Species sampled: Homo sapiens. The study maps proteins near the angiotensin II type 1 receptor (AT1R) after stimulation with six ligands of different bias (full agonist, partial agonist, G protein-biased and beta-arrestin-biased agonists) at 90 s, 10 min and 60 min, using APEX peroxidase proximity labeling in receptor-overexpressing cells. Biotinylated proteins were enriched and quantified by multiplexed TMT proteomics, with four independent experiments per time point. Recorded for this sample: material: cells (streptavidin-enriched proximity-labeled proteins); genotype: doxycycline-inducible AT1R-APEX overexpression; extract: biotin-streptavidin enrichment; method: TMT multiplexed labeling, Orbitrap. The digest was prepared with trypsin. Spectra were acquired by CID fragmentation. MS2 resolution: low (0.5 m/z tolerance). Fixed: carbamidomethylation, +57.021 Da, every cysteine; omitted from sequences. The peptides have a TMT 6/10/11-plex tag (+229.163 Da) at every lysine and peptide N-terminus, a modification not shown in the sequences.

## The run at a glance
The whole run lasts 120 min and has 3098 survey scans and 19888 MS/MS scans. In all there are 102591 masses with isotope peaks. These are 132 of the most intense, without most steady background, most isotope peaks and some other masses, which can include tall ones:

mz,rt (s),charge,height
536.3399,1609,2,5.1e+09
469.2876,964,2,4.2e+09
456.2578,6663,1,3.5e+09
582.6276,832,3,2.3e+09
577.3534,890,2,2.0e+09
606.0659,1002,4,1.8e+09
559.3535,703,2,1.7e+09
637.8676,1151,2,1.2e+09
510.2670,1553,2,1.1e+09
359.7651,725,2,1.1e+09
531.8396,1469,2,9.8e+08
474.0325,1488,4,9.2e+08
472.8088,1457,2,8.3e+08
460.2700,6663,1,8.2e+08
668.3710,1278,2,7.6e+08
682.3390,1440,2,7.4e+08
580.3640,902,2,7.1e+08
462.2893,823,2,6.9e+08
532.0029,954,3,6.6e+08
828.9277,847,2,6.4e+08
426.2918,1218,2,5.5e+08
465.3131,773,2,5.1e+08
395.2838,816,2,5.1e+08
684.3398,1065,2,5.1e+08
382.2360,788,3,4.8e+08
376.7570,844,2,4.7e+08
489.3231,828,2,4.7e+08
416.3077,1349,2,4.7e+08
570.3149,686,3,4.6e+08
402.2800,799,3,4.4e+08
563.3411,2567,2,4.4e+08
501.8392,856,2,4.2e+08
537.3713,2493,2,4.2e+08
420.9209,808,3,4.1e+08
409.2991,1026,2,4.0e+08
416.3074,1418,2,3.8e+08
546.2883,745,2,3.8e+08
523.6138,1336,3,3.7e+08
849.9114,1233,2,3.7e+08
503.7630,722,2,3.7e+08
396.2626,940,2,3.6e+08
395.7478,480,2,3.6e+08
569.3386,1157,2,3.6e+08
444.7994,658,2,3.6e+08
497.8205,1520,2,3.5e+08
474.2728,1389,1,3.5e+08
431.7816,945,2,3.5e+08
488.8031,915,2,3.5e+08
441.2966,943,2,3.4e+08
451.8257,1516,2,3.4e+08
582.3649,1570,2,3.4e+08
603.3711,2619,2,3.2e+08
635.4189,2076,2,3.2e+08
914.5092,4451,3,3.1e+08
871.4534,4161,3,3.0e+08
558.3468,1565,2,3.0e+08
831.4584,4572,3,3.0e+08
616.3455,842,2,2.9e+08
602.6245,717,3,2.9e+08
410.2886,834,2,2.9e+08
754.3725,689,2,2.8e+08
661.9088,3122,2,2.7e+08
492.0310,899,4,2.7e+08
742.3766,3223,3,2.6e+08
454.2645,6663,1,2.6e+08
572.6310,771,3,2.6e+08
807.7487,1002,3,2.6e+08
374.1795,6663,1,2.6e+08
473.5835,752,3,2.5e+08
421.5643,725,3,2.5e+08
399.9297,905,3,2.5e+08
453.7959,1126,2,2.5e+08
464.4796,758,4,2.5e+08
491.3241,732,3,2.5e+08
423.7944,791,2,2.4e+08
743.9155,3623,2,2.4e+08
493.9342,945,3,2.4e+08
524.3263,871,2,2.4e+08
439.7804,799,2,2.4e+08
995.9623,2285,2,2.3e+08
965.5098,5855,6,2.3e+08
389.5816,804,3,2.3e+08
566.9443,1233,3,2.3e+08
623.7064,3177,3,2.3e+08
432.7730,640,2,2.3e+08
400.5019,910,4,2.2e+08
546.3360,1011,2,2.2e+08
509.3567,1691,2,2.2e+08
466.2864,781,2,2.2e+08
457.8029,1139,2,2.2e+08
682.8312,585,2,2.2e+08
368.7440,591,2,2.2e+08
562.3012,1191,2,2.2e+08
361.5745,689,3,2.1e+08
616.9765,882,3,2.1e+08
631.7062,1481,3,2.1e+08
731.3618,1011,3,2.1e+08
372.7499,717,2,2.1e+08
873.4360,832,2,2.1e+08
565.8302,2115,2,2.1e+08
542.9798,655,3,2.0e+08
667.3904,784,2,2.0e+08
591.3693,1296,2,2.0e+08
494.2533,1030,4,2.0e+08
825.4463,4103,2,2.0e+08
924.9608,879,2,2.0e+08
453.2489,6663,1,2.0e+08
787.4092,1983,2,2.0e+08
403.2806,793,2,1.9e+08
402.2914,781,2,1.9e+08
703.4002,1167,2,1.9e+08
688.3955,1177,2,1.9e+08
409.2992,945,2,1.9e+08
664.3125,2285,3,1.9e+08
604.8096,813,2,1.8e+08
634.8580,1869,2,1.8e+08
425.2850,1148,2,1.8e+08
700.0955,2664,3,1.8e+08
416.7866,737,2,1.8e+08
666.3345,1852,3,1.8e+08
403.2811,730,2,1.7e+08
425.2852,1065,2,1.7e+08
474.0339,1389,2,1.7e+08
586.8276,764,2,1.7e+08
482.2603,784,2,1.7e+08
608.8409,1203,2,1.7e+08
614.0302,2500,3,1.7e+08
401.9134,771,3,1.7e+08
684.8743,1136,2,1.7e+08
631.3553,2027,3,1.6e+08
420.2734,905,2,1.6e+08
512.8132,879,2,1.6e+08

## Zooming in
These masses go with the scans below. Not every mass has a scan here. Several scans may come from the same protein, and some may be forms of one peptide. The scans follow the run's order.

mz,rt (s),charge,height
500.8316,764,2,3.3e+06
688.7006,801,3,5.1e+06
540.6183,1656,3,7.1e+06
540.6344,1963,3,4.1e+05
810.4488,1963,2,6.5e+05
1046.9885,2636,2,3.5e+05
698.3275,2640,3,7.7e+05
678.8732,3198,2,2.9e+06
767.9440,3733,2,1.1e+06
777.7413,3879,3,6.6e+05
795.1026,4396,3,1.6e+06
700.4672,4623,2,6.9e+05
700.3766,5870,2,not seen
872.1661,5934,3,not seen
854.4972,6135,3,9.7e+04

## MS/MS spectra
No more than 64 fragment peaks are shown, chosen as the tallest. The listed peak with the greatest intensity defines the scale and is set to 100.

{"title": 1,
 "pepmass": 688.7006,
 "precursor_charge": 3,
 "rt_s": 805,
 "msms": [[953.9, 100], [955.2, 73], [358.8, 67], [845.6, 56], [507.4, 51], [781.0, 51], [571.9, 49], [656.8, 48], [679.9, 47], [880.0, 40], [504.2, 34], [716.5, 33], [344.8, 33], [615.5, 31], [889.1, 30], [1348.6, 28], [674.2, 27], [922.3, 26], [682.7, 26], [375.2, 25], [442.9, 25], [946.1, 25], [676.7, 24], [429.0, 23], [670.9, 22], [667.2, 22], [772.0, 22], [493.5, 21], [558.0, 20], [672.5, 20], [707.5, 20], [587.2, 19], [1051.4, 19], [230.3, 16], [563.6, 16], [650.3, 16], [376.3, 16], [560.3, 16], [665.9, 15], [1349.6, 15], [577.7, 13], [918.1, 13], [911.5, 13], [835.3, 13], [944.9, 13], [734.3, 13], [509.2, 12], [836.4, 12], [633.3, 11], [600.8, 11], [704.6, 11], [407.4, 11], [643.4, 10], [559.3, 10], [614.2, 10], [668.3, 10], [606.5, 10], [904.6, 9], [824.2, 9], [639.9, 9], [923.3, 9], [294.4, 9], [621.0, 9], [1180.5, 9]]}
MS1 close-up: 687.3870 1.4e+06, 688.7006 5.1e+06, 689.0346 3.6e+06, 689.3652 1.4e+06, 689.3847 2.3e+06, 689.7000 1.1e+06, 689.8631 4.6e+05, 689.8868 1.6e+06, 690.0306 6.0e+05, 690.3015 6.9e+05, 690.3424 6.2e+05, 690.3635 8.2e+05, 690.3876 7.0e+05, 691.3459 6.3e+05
Assigned peaks: y3 +SLR (375.2); y4 +E (504.2); y5 +E (633.3); y6 +T (734.3); y7 +T (835.3); y8 +S (922.3); y9 +E (1051.4); y10 +E (1180.5); y12 +PA (1348.6); b1 2+ +K (294.4); b2 2+ +E (358.8); b3 2+ +P (407.4); b4 2+ +A (442.9); b5 2+ +E (507.4); b6 2+ +E (571.9); b7 2+ +S (615.5); b10 2+ +TTE (781.0); b11 2+ +E (845.6); b12 2+ +S (889.1); b7-H2O 2+ (606.5); b8-H2O 2+ (656.8); b9-H2O 2+ (707.5); b10-H2O 2+ (772.0); b12-H2O 2+ (880.0); a1 (559.3); b8 2+ or y12-H2O 2+ (665.9); b2 or b9 2+ (716.5); precursor-H2O 3+ (682.7); y8 13C (923.3); y12 13C (1349.6)
Sequence: KEPAEESTTEESLR
Match probability: 0.99

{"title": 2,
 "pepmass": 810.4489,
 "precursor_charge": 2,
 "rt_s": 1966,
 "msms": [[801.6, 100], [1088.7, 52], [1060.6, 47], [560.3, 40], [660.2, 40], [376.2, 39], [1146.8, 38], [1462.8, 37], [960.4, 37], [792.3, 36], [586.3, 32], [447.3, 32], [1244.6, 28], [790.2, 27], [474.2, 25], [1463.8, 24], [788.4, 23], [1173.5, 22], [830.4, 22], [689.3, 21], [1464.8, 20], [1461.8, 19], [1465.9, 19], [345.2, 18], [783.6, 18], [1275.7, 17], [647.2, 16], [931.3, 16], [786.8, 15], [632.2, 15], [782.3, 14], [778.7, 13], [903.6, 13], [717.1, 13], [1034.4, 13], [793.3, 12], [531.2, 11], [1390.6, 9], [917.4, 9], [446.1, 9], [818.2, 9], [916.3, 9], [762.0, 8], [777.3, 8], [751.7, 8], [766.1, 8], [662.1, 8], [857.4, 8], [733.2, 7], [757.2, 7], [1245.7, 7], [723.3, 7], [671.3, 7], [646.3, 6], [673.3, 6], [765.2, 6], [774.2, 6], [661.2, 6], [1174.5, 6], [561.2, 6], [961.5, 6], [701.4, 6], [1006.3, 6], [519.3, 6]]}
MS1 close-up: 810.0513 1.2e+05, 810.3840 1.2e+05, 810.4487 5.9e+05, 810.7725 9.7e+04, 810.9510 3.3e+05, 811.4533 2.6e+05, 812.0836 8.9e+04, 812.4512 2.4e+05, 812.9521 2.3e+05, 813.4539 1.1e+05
Assigned peaks: y1 +K (376.2); y2 +A (447.3); y3 +L (560.3); y4 +E (689.3); y6 +TL (903.6); y7 +G (960.4); y9 +GE (1146.8); y10 +E (1275.7); b1 +D (345.2); b2 +E (474.2); b3 +G (531.2); b4 +E (660.2); b5 +G (717.1); b6 +T (818.2); b7 +L (931.3); b8 +E (1060.6); b9 +L (1173.5); b10 +A (1244.6); y4-H2O (671.3); a2 (446.1); a4 (632.2); precursor-H2O 2+ (801.6); y3 13C (561.2); b4 13C (661.2); y7 13C (961.5); b9 13C (1174.5); b10 13C (1245.7)
Sequence: DEGEGTLELAK
Match probability: 0.99

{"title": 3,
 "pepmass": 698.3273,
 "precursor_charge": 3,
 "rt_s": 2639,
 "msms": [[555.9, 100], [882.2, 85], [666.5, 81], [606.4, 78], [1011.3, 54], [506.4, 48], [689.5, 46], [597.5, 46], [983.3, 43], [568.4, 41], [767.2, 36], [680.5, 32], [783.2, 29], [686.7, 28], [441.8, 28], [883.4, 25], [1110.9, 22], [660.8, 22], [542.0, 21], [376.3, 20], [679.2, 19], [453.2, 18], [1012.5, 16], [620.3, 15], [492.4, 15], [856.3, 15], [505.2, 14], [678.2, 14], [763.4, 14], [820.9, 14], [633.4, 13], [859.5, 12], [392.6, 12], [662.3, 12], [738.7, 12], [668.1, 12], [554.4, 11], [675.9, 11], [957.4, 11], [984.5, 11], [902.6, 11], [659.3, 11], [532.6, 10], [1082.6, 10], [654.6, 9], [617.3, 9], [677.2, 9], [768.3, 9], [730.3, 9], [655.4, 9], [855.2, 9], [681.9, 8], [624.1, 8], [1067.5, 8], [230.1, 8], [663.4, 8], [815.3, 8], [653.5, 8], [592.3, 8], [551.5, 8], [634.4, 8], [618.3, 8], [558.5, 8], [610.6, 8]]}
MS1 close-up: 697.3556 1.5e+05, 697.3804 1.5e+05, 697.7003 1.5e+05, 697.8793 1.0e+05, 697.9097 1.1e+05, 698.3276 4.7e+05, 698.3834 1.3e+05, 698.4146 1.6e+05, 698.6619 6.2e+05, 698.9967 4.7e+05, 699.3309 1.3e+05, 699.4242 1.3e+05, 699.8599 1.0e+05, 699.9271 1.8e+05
Assigned peaks: y3 +YDR (453.2); y4 +D (568.4); y6 +AQ (767.2); y8 +TD (983.3); y8 2+ (492.4); y9 2+ +V (542.0); b3 +FNE (620.3); b4 +Y (783.2); b6 +VE (1011.3); b6 2+ (506.4); b7 2+ +V (555.9); b11 2+ (763.4); b12 2+ +D (820.9); b13 2+ +Y (902.6); y5-H2O (678.2); y5-NH3 (679.2); a3 (592.3); y7 2+ or b5 2+ (441.8); y10 2+ or b8 2+ (606.4); y7 or b5 (882.2); y6 13C (768.3); y8 13C (984.5); b6 13C (1012.5)
Sequence: FNEYVEVTDAQDYDR
Match probability: 0.99

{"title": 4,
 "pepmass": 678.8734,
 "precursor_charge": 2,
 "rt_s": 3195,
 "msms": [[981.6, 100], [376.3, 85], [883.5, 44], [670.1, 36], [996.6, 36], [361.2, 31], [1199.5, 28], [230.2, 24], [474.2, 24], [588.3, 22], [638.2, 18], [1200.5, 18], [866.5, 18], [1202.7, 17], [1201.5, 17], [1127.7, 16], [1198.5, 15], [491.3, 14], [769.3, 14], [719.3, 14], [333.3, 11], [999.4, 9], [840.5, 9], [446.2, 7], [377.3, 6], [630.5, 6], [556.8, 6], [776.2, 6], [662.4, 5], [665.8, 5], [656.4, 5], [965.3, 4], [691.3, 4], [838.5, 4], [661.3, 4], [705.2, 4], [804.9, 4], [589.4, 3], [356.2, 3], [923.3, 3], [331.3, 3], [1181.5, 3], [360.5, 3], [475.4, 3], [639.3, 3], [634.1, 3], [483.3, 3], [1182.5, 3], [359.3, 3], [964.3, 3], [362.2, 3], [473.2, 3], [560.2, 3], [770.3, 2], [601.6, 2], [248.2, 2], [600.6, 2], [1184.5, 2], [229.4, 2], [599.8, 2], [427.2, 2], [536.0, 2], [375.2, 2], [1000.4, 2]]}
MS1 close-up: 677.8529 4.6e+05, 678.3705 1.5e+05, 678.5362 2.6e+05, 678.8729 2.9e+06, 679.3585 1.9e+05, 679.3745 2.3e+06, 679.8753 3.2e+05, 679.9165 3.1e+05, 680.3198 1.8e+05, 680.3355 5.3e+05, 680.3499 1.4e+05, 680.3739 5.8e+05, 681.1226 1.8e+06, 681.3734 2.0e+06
Assigned peaks: y1 +K (376.3); y2 +D (491.3); y3 +F (638.2); y4 +M (769.3); y5 +N (883.5); y6 +I (996.6); b1 +M (361.2); b2 +I (474.2); b3 +N (588.3); b4 +M (719.3); b5 +F (866.5); b6 +D (981.6); y1-NH3 (359.3); y2-H2O (473.2); b6-NH3 (964.3); a1 (333.3); a2 (446.2); a3 (560.2); a5 (838.5); precursor-H2O 2+ (670.1); b1 13C (362.2); y1 13C (377.3); b3 13C (589.4); y3 13C (639.3); y4 13C (770.3)
Sequence: MINMFDK
Match probability: 0.99

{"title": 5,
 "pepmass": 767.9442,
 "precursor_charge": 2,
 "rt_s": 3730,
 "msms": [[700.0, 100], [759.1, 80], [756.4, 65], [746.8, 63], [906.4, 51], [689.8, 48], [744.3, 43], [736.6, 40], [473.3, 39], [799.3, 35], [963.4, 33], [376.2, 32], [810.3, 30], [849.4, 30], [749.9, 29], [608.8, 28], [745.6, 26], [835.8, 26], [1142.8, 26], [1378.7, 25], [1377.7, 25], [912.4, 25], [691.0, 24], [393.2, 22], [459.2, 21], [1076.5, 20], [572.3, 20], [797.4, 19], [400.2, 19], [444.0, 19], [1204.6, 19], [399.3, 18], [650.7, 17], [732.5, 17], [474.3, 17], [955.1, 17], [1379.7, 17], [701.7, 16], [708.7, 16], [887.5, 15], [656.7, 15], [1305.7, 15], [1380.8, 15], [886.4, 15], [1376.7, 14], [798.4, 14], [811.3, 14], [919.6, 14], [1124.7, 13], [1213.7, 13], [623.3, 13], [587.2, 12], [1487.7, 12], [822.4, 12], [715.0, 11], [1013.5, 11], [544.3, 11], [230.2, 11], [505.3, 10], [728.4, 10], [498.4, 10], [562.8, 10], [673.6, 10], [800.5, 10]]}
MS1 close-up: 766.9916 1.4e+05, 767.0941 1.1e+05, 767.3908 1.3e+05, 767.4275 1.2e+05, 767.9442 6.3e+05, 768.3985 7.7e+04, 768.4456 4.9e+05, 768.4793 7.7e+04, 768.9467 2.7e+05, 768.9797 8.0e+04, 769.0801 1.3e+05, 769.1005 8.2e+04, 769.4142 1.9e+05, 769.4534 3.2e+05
Assigned peaks: y3 +AFR (393.2); y5 +TE (623.3); y6 +L (736.6); y8 +QV (963.4); y9 +L (1076.5); y10 +Q (1204.6); b2 +TQ (459.2); b3 +L (572.3); b5 +QV (799.3); b6 +L (912.4); b7 +T (1013.5); b8 +E (1142.8); b9 +A (1213.7); y4-NH3 (505.3); b8-H2O (1124.7); a3 (544.3); precursor-H2O 2+ (759.1); b5 13C (800.5)
Sequence: TQLQVLTEAFR
Match probability: 0.99

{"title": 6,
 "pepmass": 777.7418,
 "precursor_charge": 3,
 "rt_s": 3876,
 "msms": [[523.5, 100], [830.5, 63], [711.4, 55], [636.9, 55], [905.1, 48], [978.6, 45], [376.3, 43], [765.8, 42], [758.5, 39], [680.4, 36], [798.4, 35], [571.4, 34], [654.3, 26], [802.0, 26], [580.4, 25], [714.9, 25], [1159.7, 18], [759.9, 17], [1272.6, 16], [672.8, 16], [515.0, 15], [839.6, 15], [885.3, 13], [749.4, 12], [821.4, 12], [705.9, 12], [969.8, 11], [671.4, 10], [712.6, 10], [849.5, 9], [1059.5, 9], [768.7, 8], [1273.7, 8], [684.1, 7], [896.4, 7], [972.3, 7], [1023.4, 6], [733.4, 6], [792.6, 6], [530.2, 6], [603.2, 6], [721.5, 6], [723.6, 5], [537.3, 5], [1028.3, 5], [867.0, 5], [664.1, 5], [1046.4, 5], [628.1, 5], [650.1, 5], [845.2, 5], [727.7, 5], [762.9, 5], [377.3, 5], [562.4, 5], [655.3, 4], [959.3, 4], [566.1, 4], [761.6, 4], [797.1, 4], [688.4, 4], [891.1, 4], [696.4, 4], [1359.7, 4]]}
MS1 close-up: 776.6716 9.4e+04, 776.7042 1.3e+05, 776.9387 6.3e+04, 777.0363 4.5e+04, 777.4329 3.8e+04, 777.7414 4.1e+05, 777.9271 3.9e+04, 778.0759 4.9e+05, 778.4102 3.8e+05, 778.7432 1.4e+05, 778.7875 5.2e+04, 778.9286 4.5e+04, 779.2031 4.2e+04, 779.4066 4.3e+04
Assigned peaks: y1 +K (376.3); y2 +F (523.5); y3 +M (654.3); y4 +G (711.4); y5 +S (798.4); y6 +S (885.3); y7 +S (972.3); y8 +S (1059.5); y8 2+ (530.2); b3 +MLE (603.2); b6 +NQN (959.3); b7 +S (1046.4); b8 +L (1159.7); b8 2+ (580.4); b9 +L (1272.6); b9 2+ (636.9); b10 +S (1359.7); b10 2+ (680.4); b14 2+ (839.6); b15 2+ +M (905.1); b16 2+ +F (978.6); b8-H2O 2+ (571.4); b10-H2O 2+ (671.4); b11-H2O 2+ (714.9); b12-H2O 2+ (758.5); b13-H2O 2+ (802.0); b14-H2O 2+ (830.5); y1 13C (377.3); y3 13C (655.3); b9 13C (1273.7)
Sequence: MLENQNSLLSSSSGMFK
Match probability: 0.99

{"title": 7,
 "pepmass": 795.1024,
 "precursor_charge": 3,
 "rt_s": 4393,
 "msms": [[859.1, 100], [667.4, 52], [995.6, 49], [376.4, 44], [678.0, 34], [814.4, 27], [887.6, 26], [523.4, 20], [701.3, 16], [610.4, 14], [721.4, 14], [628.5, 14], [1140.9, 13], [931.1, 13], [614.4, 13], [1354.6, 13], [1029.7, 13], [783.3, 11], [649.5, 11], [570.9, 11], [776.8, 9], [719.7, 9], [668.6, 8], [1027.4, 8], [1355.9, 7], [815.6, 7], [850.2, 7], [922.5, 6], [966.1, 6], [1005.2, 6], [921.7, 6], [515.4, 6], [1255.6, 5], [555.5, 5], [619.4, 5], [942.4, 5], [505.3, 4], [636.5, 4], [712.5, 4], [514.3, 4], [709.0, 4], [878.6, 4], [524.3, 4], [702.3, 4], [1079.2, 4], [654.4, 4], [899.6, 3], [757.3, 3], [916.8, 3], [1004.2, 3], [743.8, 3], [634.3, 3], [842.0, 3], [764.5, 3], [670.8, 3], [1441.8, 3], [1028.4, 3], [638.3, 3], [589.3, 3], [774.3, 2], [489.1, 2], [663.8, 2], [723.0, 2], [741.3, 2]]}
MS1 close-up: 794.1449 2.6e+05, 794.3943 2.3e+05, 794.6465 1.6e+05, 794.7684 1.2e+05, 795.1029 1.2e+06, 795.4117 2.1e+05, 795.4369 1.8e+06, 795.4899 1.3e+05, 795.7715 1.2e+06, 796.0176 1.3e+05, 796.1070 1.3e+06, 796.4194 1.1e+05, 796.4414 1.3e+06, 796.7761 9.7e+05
Assigned peaks: y1 +K (376.4); y2 +F (523.4); y3 +S (610.4); y4 +G (667.4); y5 +F (814.4); y7 +SQ (1029.7); y13 2+ (842.0); b3 +LGD (515.4); b4 +V (614.4); b5 +S (701.3); b7 +PT (899.6); b8 +Q (1027.4); b9 2+ +I (570.9); b10 +D (1255.6); b10 2+ (628.5); b11 +V (1354.6); b11 2+ (678.0); b12 +S (1441.8); b12 2+ (721.4); b14 2+ +QF (859.1); b15 2+ +G (887.6); b16 2+ +S (931.1); y4-H2O (649.5); b10-H2O 2+ (619.4); b12-H2O 2+ (712.5); b15-H2O 2+ (878.6); b17-H2O 2+ (995.6); y2 13C (524.3); y4 13C (668.6); b5 13C (702.3); y5 13C (815.6); b8 13C (1028.4)
Sequence: LGDVSPTQIDVSQFGSFK
Match probability: 0.99

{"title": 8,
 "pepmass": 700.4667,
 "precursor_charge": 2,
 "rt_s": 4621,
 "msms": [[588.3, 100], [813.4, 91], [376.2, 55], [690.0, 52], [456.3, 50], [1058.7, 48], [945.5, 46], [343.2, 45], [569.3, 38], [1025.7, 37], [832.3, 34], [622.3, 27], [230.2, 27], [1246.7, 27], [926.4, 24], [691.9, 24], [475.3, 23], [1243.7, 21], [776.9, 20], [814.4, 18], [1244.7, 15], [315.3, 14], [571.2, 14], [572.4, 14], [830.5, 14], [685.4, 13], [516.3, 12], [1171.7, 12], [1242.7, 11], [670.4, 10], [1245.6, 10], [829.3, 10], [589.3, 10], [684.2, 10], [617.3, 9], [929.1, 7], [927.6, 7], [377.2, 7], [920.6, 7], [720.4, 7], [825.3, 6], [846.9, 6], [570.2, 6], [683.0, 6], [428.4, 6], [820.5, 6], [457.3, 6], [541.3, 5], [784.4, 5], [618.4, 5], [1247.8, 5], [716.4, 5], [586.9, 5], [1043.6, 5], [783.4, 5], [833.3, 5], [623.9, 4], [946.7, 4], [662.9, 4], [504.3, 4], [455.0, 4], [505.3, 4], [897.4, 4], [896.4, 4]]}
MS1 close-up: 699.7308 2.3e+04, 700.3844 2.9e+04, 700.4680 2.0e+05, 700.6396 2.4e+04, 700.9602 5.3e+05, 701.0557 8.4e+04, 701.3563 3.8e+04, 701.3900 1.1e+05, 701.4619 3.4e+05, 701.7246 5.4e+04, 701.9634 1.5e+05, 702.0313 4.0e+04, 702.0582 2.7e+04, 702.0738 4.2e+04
Assigned peaks: y1 +K (376.2); y2 +Q (504.3); y3 +L (617.3); y4 +V (716.4); y5 +L (829.3); b1 +I (343.2); b2 +I (456.3); b3 +D (571.2); b4 +L (684.2); b5 +V (783.4); b6 +L (896.4); a1 (315.3); a2 (428.4); y1 13C (377.2); b2 13C (457.3)
Sequence: IIDLVLQK
Match probability: 0.99

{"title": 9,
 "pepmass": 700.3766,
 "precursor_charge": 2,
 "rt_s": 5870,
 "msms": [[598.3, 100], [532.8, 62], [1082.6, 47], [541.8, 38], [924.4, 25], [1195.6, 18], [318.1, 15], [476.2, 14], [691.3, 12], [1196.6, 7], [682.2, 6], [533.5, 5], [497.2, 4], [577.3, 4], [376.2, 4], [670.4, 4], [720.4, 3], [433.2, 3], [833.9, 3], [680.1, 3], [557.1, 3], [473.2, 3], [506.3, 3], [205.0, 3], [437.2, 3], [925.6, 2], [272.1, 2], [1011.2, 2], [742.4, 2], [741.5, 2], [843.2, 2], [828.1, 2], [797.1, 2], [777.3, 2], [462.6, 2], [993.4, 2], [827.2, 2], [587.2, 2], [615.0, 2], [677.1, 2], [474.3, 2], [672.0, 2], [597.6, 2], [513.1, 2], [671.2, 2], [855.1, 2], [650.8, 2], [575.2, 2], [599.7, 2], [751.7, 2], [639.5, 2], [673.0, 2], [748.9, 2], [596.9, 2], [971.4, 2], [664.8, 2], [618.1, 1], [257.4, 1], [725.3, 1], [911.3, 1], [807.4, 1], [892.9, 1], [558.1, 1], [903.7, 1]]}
Assigned peaks: y1 +W (205.0); y2 +L (318.1); y4 +SA (476.2); y6 +GF (680.1); y7 +Y (843.2); b4 (720.4); b5 +G (777.3); b6 +F (924.4); b8 +SA (1082.6); b9 +L (1195.6); b7-H2O (993.4); precursor-H2O 2+ (691.3); b6 13C (925.6); b9 13C (1196.6)
Sequence: IDVYGFSALW
Match probability: 0.99

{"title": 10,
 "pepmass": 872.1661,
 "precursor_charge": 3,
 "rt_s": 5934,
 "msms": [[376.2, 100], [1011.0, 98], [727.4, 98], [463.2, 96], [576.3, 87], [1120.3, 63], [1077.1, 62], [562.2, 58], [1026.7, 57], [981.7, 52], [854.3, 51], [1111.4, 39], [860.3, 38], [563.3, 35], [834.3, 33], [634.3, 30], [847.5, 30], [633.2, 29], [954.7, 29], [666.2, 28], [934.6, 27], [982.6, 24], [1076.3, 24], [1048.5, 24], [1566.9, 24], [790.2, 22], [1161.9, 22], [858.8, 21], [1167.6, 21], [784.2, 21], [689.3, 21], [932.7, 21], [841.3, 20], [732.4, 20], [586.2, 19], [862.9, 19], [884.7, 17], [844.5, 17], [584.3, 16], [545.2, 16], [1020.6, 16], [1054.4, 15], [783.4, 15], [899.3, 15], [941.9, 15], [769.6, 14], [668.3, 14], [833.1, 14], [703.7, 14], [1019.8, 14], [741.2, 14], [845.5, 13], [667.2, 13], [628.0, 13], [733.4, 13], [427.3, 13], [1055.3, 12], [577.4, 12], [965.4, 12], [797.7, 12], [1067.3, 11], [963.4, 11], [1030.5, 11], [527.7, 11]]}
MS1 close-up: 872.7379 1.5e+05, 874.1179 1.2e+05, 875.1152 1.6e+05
Assigned peaks: y1 +K (376.2); y2 +S (463.2); y3 +L (576.3); y4 +L (689.3); y6 +GT (847.5); y7 +S (934.6); y8 +N (1048.5); b3 +NSN (545.2); b5 +PV (741.2); b6 +I (854.3); b8 +AE (1054.4); b9 +L (1167.6); b10 2+ +S (628.0); b12 2+ +QA (727.4); b13 +I (1566.9); b13 2+ (784.2); b15 2+ +NS (884.7); b17 2+ +GT (963.4); b19 2+ +LL (1077.1); b20 2+ +S (1120.3); y18-H2O 2+ (1026.7); b18-H2O 2+ (1011.0); y3 13C (577.4); b8 13C (1055.3)
Sequence: NSNPVIAELSQAINSGTLLSK
Match probability: 0.99

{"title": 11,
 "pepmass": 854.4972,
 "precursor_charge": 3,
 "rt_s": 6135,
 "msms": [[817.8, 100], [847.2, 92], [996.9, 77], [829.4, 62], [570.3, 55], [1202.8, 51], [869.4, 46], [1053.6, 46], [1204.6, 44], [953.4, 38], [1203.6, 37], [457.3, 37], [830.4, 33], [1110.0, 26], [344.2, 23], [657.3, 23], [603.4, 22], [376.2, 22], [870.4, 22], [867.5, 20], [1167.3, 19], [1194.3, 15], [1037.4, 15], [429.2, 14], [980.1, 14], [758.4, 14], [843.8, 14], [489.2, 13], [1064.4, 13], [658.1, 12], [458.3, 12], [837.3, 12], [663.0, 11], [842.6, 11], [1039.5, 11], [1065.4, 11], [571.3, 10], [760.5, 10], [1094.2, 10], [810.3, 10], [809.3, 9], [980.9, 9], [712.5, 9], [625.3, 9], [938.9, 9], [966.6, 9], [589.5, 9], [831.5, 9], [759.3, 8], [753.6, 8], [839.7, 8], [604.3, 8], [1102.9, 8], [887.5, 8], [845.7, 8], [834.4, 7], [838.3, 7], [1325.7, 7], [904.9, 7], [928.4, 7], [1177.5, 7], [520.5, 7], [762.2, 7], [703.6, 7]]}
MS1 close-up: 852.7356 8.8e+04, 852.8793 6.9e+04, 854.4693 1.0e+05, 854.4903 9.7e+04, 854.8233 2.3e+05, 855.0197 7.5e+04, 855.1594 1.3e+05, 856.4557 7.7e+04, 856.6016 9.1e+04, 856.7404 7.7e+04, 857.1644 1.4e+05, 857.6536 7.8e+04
Assigned peaks: none made
Sequence: no peptide assigned

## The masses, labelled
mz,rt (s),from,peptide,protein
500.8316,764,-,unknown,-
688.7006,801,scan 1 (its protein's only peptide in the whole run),KEPAEESTTEESLR,ZFYVE9 (rests on one peptide)
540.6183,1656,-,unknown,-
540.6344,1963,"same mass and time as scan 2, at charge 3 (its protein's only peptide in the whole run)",DEGEGTLELAK,ARHGAP22 (rests on one peptide)
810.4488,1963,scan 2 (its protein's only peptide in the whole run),DEGEGTLELAK,ARHGAP22 (rests on one peptide)
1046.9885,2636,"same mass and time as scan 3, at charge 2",FNEYVEVTDAQDYDR,PHACTR4
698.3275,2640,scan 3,FNEYVEVTDAQDYDR,PHACTR4
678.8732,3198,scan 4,MINMFDK,PEF1
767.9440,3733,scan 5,TQLQVLTEAFR,PEF1
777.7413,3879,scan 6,MLENQNSLLSSSSGMFK,SLC16A10
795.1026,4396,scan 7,LGDVSPTQIDVSQFGSFK,MAP1B
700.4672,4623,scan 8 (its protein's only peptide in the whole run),IIDLVLQK,IPO8 (rests on one peptide)
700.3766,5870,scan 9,IDVYGFSALW,PEF1
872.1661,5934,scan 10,NSNPVIAELSQAINSGTLLSK,PHACTR4
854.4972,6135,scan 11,unknown,-

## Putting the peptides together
- Scans 3 and 10: 2 peptides of Phosphatase and actin regulator 4 (PHACTR4, Q8IZ21). These scans cover residues 269-289 and 644-658 of its 702 residues.
- Scans 4, 5 and 9: 3 peptides of Peflin (PEF1, Q9UBV8). These scans cover residues 159-165, 171-180 and 248-258 of its 284 residues.